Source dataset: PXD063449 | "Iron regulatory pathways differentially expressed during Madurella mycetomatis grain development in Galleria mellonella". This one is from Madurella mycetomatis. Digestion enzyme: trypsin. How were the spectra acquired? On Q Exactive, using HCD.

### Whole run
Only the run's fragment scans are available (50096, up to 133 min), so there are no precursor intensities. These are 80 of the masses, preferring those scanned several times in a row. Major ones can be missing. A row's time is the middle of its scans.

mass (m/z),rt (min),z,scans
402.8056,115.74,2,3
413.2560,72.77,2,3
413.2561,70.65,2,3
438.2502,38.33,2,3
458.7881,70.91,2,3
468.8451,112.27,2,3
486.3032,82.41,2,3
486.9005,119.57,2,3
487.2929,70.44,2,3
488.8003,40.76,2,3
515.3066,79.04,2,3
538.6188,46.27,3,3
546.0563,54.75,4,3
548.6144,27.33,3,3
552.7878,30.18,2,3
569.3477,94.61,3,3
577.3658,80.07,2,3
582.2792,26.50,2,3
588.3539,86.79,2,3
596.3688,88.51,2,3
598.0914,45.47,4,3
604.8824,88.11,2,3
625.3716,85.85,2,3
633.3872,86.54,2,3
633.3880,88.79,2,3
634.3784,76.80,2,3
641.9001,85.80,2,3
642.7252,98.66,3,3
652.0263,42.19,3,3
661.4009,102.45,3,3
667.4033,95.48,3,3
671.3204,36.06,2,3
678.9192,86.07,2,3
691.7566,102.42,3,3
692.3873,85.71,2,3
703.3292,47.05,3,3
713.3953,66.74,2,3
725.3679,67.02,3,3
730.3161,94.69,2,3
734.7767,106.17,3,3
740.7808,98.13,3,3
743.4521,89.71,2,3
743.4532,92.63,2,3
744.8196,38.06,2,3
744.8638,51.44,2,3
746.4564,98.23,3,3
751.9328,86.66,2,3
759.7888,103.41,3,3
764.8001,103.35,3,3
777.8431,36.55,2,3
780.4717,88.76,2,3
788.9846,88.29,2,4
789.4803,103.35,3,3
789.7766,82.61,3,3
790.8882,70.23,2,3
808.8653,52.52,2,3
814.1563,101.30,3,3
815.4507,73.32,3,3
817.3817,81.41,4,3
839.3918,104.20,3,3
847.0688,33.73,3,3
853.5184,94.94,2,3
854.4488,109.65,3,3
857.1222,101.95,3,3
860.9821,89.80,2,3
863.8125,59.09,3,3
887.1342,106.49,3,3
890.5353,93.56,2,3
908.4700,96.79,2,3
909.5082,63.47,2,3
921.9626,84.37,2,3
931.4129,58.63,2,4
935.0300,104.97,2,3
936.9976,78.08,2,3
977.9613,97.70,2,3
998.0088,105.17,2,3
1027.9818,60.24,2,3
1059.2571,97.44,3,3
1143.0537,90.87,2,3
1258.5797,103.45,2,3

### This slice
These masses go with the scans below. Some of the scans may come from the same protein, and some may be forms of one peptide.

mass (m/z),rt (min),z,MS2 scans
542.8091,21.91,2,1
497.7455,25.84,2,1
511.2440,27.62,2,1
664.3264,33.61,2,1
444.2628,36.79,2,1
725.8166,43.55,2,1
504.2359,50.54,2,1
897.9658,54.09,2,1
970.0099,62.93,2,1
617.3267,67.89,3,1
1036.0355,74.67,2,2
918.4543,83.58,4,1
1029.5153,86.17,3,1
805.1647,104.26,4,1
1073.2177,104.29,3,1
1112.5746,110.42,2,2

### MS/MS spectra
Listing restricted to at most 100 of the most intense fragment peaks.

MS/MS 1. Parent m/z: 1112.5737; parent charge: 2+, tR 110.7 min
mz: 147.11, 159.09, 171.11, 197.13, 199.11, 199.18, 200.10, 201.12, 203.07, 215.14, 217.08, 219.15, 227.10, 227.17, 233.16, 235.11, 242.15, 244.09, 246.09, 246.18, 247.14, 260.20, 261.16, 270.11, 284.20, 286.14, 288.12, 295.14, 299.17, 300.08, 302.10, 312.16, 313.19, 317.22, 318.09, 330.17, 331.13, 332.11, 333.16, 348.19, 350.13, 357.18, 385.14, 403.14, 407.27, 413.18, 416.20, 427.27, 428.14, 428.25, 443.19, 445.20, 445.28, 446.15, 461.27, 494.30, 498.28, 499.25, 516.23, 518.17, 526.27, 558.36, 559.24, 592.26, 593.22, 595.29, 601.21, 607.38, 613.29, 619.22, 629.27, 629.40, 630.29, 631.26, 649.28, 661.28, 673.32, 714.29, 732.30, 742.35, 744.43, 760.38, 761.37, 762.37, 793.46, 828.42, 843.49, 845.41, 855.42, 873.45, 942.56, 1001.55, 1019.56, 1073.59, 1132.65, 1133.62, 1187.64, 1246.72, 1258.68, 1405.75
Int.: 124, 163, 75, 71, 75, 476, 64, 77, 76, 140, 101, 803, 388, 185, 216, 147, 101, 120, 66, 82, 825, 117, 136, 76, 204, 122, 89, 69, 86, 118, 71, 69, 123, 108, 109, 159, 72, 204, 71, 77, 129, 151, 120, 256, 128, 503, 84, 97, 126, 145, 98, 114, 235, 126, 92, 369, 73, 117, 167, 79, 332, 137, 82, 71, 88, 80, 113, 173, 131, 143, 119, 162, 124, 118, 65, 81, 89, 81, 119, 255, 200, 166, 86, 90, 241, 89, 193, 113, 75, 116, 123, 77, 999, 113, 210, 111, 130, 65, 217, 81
Top hit: IIGADSDFFANMVVDAIQAVK (confidence 99%)
Protein: T-complex protein 1 subunit alpha (MMYC01_207172, A0A175VZS3)
Fragment assignments: 147.11 -> y1, 199.18 -> a2, 227.17 -> b2, 246.18 -> y2, 284.20 -> b3, 317.22 -> y3, 427.27 -> y4-18, 428.25 -> y4-17, 445.28 -> y4, 558.36 -> y5, 629.40 -> y6, 744.43 -> y7, 843.49 -> y8, 942.56 -> y9, 1187.64 -> y11, 1258.68 -> y12, 1405.75 -> y13

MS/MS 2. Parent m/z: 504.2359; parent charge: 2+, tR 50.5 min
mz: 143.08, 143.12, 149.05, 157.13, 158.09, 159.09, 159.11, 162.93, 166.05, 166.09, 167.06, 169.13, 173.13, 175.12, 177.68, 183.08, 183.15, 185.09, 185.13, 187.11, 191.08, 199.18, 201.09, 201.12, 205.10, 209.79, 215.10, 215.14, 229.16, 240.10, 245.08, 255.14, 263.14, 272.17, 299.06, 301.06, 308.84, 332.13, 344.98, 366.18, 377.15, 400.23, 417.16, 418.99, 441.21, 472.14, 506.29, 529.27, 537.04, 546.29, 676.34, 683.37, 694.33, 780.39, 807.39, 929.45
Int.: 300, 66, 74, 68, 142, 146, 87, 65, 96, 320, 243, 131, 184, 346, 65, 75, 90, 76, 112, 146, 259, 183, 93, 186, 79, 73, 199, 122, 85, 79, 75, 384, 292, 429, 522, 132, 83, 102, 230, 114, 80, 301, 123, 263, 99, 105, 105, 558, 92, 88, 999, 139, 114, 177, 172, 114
Top hit: (+42.01)-ASMFEQPR (confidence 99%)
Protein: T-complex protein 1 subunit alpha (MMYC01_207172, A0A175VZS3)
Fragment assignments: 158.09 -> y1-17, 175.12 -> y1, 183.08 -> b2-18, 201.09 -> b2, 255.14 -> y2-17, 272.17 -> y2, 332.13 -> b3, 400.23 -> y3, 529.27 -> y4, 676.34 -> y5, 807.39 -> y6

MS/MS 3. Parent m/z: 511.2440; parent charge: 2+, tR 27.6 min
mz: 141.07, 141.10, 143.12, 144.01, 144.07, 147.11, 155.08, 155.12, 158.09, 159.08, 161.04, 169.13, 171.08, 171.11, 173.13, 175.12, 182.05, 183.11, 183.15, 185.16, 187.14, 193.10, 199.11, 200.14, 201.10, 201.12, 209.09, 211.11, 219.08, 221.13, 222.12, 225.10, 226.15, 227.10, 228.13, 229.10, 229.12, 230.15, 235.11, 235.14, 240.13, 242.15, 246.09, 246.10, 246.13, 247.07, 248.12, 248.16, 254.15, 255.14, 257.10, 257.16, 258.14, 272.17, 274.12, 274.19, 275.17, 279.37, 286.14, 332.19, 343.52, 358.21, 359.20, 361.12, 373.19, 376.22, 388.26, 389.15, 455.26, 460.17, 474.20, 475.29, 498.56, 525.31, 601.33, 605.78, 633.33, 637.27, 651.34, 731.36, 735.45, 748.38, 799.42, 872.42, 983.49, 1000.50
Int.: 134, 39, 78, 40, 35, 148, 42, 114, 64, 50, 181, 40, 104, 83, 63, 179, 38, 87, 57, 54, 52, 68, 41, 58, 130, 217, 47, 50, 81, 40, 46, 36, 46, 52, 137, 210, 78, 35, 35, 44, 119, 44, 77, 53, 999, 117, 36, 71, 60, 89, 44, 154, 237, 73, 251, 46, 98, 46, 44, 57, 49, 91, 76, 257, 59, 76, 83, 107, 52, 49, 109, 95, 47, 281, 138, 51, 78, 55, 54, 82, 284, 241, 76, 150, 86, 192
Top hit: C(+57.02)LDMNLQK (confidence 50%); alternatively something else (confidence 50%)
Protein: T-complex protein 1 subunit alpha (MMYC01_207172, A0A175VZS3), if the peptide is right
Fragment assignments: 147.11 -> y1, 246.13 -> a2, 257.16 -> y2-18, 258.14 -> y2-17, 274.12 -> b2, 275.17 -> y2, 361.12 -> internal DMN, 388.26 -> y3, 389.15 -> b3, 474.20 -> internal LDMN, 633.33 -> y5

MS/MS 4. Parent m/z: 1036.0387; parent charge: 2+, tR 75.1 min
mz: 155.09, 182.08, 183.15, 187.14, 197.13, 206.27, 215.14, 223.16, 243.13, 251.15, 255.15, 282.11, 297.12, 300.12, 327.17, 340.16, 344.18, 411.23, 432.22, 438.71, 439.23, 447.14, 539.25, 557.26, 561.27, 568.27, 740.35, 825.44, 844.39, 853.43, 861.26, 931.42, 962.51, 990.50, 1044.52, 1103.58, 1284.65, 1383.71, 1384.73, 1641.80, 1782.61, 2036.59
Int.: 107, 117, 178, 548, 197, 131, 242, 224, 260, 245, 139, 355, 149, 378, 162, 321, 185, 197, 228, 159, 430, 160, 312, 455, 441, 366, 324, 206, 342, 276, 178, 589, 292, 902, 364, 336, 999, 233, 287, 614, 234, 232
Top hit: TLESGSIVPGGGAVETALHIY (confidence 90%)
Protein: T-complex protein 1 subunit alpha (MMYC01_207172, A0A175VZS3)
Fragment assignments: 182.08 -> y1, 187.14 -> a2, 197.13 -> b2-18, 215.14 -> b2, 340.16 -> internal PGGGA, 344.18 -> b3, 432.22 -> y3, 439.23 -> internal PGGGAV, 557.26 -> b6-18, 1284.65 -> y13, 1383.71 -> y14

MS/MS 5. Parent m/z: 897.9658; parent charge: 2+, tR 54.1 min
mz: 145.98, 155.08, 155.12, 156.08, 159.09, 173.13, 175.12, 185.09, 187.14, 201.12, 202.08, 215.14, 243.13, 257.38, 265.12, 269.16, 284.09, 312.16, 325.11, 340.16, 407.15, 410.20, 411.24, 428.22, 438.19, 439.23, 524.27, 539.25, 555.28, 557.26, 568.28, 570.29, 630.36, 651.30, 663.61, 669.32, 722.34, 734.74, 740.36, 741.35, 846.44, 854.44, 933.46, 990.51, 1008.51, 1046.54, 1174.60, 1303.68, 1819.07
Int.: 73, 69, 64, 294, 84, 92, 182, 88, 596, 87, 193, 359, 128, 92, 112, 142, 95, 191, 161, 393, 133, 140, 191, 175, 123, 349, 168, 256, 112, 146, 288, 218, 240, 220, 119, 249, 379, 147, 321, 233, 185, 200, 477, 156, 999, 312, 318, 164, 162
Relative to scan 4, this peptide measures about 276.15 Da lighter. Recurring here: that scan's b2. Moved by the same mass: that scan's y3 to 156.08 (y1 here), y13 to 1008.51 (y11 here).
Top hit: TLESGSIVPGGGAVETALH (confidence 90%)
Protein: T-complex protein 1 subunit alpha (MMYC01_207172, A0A175VZS3)
Fragment assignments: 156.08 -> y1, 187.14 -> a2, 215.14 -> b2, 269.16 -> y2, 340.16 -> internal PGGGA, 439.23 -> internal PGGGAV, 557.26 -> b6-18, 570.29 -> y5, 854.44 -> y9, 990.51 -> y11-18, 1008.51 -> y11

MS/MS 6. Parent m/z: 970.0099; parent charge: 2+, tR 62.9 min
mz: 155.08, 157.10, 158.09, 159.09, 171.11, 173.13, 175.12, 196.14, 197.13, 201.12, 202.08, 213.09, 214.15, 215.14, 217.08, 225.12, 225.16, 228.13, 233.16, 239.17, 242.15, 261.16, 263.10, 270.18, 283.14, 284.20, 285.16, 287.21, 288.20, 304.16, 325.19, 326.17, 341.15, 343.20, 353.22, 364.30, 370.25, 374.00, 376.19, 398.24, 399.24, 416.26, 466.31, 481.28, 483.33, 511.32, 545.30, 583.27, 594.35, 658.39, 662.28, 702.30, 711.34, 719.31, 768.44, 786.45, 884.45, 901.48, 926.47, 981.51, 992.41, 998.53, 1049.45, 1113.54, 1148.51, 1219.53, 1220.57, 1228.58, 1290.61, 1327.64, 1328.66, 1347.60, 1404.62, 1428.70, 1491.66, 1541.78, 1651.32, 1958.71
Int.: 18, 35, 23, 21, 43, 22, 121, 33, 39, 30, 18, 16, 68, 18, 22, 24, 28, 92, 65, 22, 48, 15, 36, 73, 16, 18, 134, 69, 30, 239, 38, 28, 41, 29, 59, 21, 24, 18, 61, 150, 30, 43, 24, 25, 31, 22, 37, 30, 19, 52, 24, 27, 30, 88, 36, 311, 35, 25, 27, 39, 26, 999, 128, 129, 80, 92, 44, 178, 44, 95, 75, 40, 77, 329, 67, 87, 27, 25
Top hit: LGVQITVDDPDQLEQIR (confidence 99%)
Protein: T-complex protein 1 subunit alpha (MMYC01_207172, A0A175VZS3)
Fragment assignments: 157.10 -> internal GV, 158.09 -> y1-17, 171.11 -> b2, 173.13 -> internal TV-28, 175.12 -> y1, 197.13 -> internal IT-18, 201.12 -> internal TV, 213.09 -> internal DP, 214.15 -> internal QI-28, 215.14 -> internal IT, 228.13 -> internal VQ, 242.15 -> internal QI, 270.18 -> b3, 285.16 -> internal GVQ, 288.20 -> y2, 325.19 -> internal QIT-18, 341.15 -> internal PDQ, 343.20 -> internal QIT, 370.25 -> a4, 398.24 -> b4, 399.24 -> y3-17, 416.26 -> y3, 483.33 -> a5, 511.32 -> b5, 545.30 -> y4, 583.27 -> internal PDQLE, 594.35 -> b6-18, 658.39 -> y5, 768.44 -> y6-18, 786.45 -> y6, 884.45 -> y7-17, 901.48 -> y7, 998.53 -> y8, 1113.54 -> y9, 1228.58 -> y10, 1428.70 -> y12, 1541.78 -> y13
Likely interfering peptide: LFDASGGAAVGC(+57.02)IGWGDER (2+, m/z 969.44): 261.16 -> b2, 304.16 -> y2, 376.19 -> b3, 719.31 -> y6, 1049.45 -> y9, 1148.51 -> y10, 1404.62 -> y14, 1491.66 -> y15

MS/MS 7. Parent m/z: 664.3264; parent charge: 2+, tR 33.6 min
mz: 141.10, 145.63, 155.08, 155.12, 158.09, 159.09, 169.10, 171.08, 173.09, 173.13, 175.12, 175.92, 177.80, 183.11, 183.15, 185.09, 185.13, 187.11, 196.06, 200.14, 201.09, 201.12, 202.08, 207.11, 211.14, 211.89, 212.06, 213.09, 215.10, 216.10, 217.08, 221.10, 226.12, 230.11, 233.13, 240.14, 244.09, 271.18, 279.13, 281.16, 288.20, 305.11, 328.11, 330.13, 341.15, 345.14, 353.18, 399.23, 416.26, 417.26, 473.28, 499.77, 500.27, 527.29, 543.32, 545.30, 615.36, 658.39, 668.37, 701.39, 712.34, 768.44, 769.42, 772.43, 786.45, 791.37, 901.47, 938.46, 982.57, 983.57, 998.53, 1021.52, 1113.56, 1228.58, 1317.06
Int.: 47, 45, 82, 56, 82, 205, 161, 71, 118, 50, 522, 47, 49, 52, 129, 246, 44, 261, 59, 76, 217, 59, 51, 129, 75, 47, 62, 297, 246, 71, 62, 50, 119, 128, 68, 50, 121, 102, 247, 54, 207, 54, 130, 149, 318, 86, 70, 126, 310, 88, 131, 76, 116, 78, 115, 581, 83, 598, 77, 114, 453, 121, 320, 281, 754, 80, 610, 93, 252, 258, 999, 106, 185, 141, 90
Relative to scan 6, the neutral mass is about 611.37 Da lighter. The peaks in common include that scan's y3, y4, y5, y6, y7, y8, y9 and y10.
Top hit: VDDPDQLEQIR (confidence 99%)
Protein: T-complex protein 1 subunit alpha (MMYC01_207172, A0A175VZS3)
Fragment assignments: 158.09 -> y1-17, 175.12 -> y1, 185.09 -> internal DP-28, 187.11 -> a2, 213.09 -> internal DP, 215.10 -> b2, 216.10 -> internal DQ-28, 244.09 -> internal DQ, 271.18 -> y2-17, 288.20 -> y2, 328.11 -> internal DDP, 330.13 -> b3, 341.15 -> internal PDQ, 399.23 -> y3-17, 416.26 -> y3, 499.77 -> y8^2, 527.29 -> y4-18, 545.30 -> y4, 658.39 -> y5, 768.44 -> y6-18, 769.42 -> y6-17, 786.45 -> y6, 901.47 -> y7, 998.53 -> y8, 1113.56 -> y9, 1228.58 -> y10

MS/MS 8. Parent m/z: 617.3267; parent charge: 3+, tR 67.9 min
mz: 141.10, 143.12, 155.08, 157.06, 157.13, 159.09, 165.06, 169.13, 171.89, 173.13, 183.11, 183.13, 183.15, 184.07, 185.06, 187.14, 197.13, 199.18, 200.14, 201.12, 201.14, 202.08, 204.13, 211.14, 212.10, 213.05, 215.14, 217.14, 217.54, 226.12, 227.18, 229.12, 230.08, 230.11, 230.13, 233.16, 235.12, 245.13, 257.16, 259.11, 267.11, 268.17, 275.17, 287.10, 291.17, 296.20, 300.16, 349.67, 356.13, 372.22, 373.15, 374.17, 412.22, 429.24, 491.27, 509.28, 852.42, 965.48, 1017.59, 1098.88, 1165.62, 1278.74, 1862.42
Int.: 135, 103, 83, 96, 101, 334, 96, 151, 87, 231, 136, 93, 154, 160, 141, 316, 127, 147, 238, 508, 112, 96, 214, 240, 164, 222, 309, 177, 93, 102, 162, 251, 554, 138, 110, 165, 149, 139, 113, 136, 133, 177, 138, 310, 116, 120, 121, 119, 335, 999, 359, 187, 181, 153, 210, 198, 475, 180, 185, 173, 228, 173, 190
Top hit: NDGATILSLLDVEHPAGK (confidence 90%)
Protein: T-complex protein 1 subunit alpha (MMYC01_207172, A0A175VZS3)
Fragment assignments: 202.08 -> a2, 204.13 -> y2, 212.10 -> internal GAT-18, 213.05 -> b2-17, 226.12 -> internal PAG, 230.08 -> b2, 230.11 -> internal GAT, 257.16 -> y3-18, 275.17 -> y3, 287.10 -> b3, 372.22 -> y4, 429.24 -> internal SLLD, 509.28 -> y5, 852.42 -> y8, 1165.62 -> y11

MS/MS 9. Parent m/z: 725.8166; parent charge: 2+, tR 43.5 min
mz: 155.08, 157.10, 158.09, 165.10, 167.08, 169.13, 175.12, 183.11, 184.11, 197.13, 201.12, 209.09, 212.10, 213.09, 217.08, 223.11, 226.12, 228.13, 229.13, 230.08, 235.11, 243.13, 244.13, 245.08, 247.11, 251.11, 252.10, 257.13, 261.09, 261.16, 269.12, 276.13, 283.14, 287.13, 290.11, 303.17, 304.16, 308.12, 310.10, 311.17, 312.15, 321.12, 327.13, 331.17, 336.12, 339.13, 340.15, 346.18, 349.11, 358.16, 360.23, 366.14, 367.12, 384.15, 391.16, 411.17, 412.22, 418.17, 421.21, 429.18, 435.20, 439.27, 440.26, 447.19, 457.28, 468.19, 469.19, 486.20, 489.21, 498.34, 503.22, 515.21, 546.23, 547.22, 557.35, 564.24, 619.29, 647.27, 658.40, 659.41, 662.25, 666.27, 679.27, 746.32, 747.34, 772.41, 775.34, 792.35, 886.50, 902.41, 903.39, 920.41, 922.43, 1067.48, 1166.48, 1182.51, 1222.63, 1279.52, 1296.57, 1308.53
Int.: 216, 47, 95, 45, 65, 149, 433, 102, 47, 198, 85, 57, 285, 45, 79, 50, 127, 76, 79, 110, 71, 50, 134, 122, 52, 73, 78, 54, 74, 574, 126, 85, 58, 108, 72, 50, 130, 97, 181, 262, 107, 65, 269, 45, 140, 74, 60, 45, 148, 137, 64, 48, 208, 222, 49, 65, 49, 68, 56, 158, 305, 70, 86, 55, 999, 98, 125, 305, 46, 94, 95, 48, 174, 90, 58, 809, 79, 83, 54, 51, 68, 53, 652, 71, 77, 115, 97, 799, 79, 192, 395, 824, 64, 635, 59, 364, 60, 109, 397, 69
Top hit: GPNDFQLDEMER (confidence 99%)
Protein: T-complex protein 1 subunit alpha (MMYC01_207172, A0A175VZS3)
Fragment assignments: 155.08 -> b2, 158.09 -> y1-17, 175.12 -> y1, 184.11 -> internal PN-28, 212.10 -> internal PN, 217.08 -> internal DE-28, 230.08 -> internal ND, 245.08 -> internal DE, 251.11 -> b3-18, 252.10 -> b3-17, 261.09 -> internal EM, 269.12 -> b3, 276.13 -> internal FQ, 287.13 -> y2-17, 304.16 -> y2, 327.13 -> internal PND, 340.15 -> internal LDE-18, 358.16 -> internal LDE, 366.14 -> b4-18, 367.12 -> b4-17, 384.15 -> b4, 418.17 -> y3-17, 435.20 -> y3, 546.23 -> y4-18, 547.22 -> y4-17, 564.24 -> y4, 662.25 -> y5-17, 679.27 -> y5, 792.35 -> y6, 902.41 -> y7-18, 903.39 -> y7-17, 920.41 -> y7, 1067.48 -> y8, 1182.51 -> y9, 1279.52 -> y10-17, 1296.57 -> y10

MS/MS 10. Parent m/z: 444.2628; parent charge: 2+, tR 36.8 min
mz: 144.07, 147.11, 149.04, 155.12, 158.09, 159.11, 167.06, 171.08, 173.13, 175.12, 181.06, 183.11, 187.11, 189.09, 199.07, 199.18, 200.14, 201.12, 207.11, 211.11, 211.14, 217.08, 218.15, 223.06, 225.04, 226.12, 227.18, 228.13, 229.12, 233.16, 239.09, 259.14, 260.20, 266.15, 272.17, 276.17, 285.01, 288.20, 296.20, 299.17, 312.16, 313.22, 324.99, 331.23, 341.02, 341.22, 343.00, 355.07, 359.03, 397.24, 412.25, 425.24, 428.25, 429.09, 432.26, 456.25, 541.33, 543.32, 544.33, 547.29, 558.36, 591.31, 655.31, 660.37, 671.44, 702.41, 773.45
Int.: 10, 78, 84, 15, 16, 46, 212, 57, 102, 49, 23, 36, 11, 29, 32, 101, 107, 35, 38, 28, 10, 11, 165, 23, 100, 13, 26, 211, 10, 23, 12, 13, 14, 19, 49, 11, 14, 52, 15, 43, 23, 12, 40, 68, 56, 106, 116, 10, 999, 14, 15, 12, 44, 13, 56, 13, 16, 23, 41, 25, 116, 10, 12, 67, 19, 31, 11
Top hit: ESLLNIAK (confidence 98%)
Protein: T-complex protein 1 subunit alpha (MMYC01_207172, A0A175VZS3)
Fragment assignments: 147.11 -> y1, 189.09 -> a2, 199.07 -> b2-18, 200.14 -> y2-18, 201.12 -> y2-17, 217.08 -> b2, 218.15 -> y2, 312.16 -> b3-18, 313.22 -> y3-18, 331.23 -> y3, 425.24 -> b4-18, 428.25 -> y4-17, 541.33 -> y5-17, 558.36 -> y5, 671.44 -> y6

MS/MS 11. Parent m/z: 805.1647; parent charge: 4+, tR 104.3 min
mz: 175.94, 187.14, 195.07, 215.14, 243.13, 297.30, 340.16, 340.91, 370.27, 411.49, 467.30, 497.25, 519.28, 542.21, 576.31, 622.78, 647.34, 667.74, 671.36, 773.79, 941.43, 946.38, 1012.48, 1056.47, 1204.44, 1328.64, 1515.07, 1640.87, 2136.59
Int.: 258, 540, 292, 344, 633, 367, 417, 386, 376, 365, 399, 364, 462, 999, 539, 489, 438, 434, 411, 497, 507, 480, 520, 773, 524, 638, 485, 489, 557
Top hit: TLESGSIVPGGGAVETALHIYLEEFAGTVGSR (confidence 60%); alternatively something else (confidence 40%)
Protein: T-complex protein 1 subunit alpha (MMYC01_207172, A0A175VZS3), if the peptide is right
Fragment assignments: 187.14 -> a2, 215.14 -> b2, 340.16 -> internal PGGGA, 519.28 -> y5, 576.31 -> y6, 647.34 -> y7, 1328.64 -> y12

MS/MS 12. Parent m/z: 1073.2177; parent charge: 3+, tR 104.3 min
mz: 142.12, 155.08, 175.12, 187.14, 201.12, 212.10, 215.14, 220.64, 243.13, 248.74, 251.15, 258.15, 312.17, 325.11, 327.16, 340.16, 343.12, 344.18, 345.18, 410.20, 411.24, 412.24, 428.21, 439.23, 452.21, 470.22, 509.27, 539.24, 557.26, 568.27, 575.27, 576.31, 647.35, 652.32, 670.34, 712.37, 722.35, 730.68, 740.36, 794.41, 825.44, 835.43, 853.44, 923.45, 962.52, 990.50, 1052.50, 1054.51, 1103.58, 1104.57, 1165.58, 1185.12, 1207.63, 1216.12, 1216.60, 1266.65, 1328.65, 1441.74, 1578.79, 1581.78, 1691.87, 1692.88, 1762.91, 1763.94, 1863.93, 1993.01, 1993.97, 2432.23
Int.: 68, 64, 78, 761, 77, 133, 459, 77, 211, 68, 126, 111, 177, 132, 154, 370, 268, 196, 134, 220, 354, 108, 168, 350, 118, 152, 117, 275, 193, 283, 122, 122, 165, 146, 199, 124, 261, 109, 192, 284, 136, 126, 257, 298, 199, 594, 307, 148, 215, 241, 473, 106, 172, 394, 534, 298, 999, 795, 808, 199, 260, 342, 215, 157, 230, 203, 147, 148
Against scan 4, the neutral mass is about 1146.57 Da heavier. Recurring here: scan 4's b2 and b3. Shifted by that mass: that scan's y1 to 1328.65 (y12 here), y3 to 1578.79 (y14 here).
Top hit: TLESGSIVPGGGAVETALHIYLEEFAGTVGSR (confidence 99%)
Protein: T-complex protein 1 subunit alpha (MMYC01_207172, A0A175VZS3)
Fragment assignments: 155.08 -> internal PG, 175.12 -> y1, 187.14 -> a2, 201.12 -> internal SI, 212.10 -> internal PGG, 215.14 -> b2, 243.13 -> internal LE, 251.15 -> internal LH, 258.15 -> internal GSI, 340.16 -> internal PGGGA, 344.18 -> b3, 345.18 -> internal SGSI, 439.23 -> internal PGGGAV, 470.22 -> b5-18, 557.26 -> b6-18, 575.27 -> b6, 576.31 -> y6, 647.35 -> y7, 670.34 -> b7-18, 712.37 -> y13-18^2, 794.41 -> y8, 923.45 -> y9, 1052.50 -> y10, 1165.58 -> y11, 1207.63 -> b14-18, 1216.12 -> y24^2, 1328.65 -> y12, 1441.74 -> y13, 1578.79 -> y14, 1691.87 -> y15, 1692.88 -> y15 13C, 1762.91 -> y16, 1863.93 -> y17, 1993.01 -> y18

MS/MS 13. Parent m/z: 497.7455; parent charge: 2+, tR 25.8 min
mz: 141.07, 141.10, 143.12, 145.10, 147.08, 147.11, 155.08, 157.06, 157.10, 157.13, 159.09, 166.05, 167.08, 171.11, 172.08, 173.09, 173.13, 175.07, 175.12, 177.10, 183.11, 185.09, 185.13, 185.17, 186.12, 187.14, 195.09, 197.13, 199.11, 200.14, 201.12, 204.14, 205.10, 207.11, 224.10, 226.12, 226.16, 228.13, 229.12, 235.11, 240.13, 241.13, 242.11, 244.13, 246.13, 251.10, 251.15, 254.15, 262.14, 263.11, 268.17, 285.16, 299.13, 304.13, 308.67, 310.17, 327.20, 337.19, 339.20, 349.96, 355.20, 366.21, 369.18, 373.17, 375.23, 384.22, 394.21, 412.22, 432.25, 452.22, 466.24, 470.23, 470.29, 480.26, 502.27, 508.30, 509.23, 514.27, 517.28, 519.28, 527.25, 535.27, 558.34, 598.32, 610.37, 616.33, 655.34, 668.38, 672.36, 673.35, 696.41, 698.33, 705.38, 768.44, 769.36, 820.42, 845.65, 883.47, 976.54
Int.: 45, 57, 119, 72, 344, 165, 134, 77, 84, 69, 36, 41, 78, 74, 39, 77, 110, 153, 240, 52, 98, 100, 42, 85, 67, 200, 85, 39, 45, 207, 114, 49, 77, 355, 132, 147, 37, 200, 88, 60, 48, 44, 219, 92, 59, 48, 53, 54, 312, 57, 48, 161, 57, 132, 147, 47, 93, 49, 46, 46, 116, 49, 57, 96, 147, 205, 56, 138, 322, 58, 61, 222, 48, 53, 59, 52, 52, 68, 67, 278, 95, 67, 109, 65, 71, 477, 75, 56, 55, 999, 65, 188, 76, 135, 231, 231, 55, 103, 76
Top hit: SSFGPSGLDK (confidence 99%)
Protein: T-complex protein 1 subunit alpha (MMYC01_207172, A0A175VZS3)
Fragment assignments: 147.08 -> a2, 147.11 -> y1, 157.06 -> b2-18, 175.07 -> b2, 224.10 -> internal GPS-18, 242.11 -> internal GPS, 244.13 -> y2-18, 262.14 -> y2, 299.13 -> internal GPSG, 304.13 -> b3-18, 308.67 -> y6^2, 355.20 -> internal PSGL, 373.17 -> internal SGLD, 375.23 -> y3, 432.25 -> y4, 470.23 -> internal PSGLD, 519.28 -> y5, 598.32 -> y6-18, 616.33 -> y6, 655.34 -> y7-18, 673.35 -> y7, 820.42 -> y8

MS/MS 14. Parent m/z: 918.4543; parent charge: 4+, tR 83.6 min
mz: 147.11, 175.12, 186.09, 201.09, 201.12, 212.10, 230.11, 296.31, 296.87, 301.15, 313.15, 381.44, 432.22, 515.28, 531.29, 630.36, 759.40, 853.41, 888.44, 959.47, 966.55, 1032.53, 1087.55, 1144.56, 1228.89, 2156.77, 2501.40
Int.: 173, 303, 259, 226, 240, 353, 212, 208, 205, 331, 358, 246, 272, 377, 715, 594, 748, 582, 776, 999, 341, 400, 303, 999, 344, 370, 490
Top hit: ATGATLLSTLSDLN(+0.98)GDEKFEPSYLGQAEEVVQER via the M+2 peak (confidence 65%); alternatively ATGATLLSTLSDLNGDEKFEPSYLGQAEEVVQER via the M+3 peak (confidence 25%)
Protein: T-complex protein 1 subunit alpha (MMYC01_207172, A0A175VZS3)
Fragment assignments, assuming the first: 175.12 -> y1, 186.09 -> internal GQ, 201.09 -> internal AE, 201.12 -> internal LS, 212.10 -> b3-18, 230.11 -> b3, 301.15 -> b4, 432.22 -> y3, 515.28 -> b6, 531.29 -> y4, 630.36 -> y5, 759.40 -> y6, 888.44 -> y7, 959.47 -> y8, 1087.55 -> y9, 1144.56 -> y10

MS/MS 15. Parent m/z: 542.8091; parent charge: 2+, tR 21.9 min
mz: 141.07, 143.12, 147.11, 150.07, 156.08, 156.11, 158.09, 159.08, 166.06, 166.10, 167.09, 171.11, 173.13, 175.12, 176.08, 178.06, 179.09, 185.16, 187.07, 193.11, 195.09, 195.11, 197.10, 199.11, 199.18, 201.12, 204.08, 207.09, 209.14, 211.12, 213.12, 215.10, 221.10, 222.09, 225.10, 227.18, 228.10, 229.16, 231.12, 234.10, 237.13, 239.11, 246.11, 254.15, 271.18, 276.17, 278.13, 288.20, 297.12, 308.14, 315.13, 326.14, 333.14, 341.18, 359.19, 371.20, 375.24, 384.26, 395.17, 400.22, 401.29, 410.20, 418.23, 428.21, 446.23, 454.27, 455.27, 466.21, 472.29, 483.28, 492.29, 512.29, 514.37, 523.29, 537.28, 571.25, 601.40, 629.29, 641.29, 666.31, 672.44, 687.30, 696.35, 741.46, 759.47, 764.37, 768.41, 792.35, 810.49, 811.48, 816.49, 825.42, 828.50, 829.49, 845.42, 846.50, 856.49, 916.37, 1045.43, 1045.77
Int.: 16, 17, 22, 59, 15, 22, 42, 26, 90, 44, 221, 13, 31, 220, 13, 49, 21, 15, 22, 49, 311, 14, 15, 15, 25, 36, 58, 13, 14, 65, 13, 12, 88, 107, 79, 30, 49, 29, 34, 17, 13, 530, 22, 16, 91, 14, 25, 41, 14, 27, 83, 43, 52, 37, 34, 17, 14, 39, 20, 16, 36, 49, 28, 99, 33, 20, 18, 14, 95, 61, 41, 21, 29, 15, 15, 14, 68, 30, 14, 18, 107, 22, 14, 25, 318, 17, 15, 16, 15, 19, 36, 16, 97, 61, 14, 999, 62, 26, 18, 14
Top hit: THSSASIILR (confidence 99%)
Protein: T-complex protein 1 subunit alpha (MMYC01_207172, A0A175VZS3)
Fragment assignments: 141.07 -> internal SA-18, 158.09 -> y1-17, 159.08 -> internal SA, 173.13 -> internal SI-28, 175.12 -> y1, 197.10 -> internal HS-28, 199.18 -> internal II-28, 201.12 -> internal SI, 207.09 -> internal HS-18, 211.12 -> a2, 221.10 -> b2-18, 225.10 -> internal HS, 227.18 -> internal II, 228.10 -> internal SSA-18, 239.11 -> b2, 246.11 -> internal SSA, 271.18 -> y2-17, 288.20 -> y2, 308.14 -> b3-18, 326.14 -> b3, 333.14 -> internal SSAS, 359.19 -> internal SASI, 384.26 -> y3-17, 395.17 -> b4-18, 401.29 -> y3, 466.21 -> b5-18, 483.28 -> y9-18^2, 492.29 -> y9^2, 514.37 -> y4, 571.25 -> b6, 601.40 -> y5, 666.31 -> b7-18, 672.44 -> y6, 741.46 -> y7-18, 759.47 -> y7, 828.50 -> y8-18, 846.50 -> y8

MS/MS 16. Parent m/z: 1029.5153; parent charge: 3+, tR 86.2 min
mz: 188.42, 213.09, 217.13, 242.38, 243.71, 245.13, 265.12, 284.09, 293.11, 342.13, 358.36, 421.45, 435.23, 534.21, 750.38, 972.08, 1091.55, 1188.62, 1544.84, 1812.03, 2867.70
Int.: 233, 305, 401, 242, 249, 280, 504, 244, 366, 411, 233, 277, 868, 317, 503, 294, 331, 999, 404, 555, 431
Top hit: no peptide assigned

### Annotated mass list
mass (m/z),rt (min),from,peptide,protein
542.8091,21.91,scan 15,THSSASIILR,T-complex protein 1 subunit alpha (A0A175VZS3)
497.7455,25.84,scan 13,SSFGPSGLDK,T-complex protein 1 subunit alpha (A0A175VZS3)
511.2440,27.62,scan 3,C(+57.02)LDMNLQK (uncertain),"T-complex protein 1 subunit alpha (A0A175VZS3), if the peptide is right"
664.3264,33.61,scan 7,VDDPDQLEQIR,T-complex protein 1 subunit alpha (A0A175VZS3)
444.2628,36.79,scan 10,ESLLNIAK,T-complex protein 1 subunit alpha (A0A175VZS3)
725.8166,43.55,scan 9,GPNDFQLDEMER,T-complex protein 1 subunit alpha (A0A175VZS3)
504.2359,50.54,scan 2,(+42.01)-ASMFEQPR,T-complex protein 1 subunit alpha (A0A175VZS3)
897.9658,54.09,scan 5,TLESGSIVPGGGAVETALH,T-complex protein 1 subunit alpha (A0A175VZS3)
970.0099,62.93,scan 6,LGVQITVDDPDQLEQIR,T-complex protein 1 subunit alpha (A0A175VZS3)
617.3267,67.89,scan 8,NDGATILSLLDVEHPAGK,T-complex protein 1 subunit alpha (A0A175VZS3)
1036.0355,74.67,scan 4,TLESGSIVPGGGAVETALHIY,T-complex protein 1 subunit alpha (A0A175VZS3)
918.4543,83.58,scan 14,ATGATLLSTLSDLN(+0.98)GDEKFEPSYLGQAEEVVQER via the M+2 peak (uncertain),T-complex protein 1 subunit alpha (A0A175VZS3)
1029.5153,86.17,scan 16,not assigned,-
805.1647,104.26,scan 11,TLESGSIVPGGGAVETALHIYLEEFAGTVGSR (uncertain),"T-complex protein 1 subunit alpha (A0A175VZS3), if the peptide is right"
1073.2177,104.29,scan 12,TLESGSIVPGGGAVETALHIYLEEFAGTVGSR,T-complex protein 1 subunit alpha (A0A175VZS3)
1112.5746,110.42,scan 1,IIGADSDFFANMVVDAIQAVK,T-complex protein 1 subunit alpha (A0A175VZS3)

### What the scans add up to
- Scans 1, 2, 4, 5, 6, 7, 8, 9, 10, 12, 13, 14 and 15: 13 peptides of T-complex protein 1 subunit alpha (MMYC01_207172, A0A175VZS3). These scans cover residues 2-9, 42-51, 64-81, 154-161, 168-188, 256-272, 330-363, 377-398 and 410-441 of its 566 residues. Scans 3 and 11 may belong here too.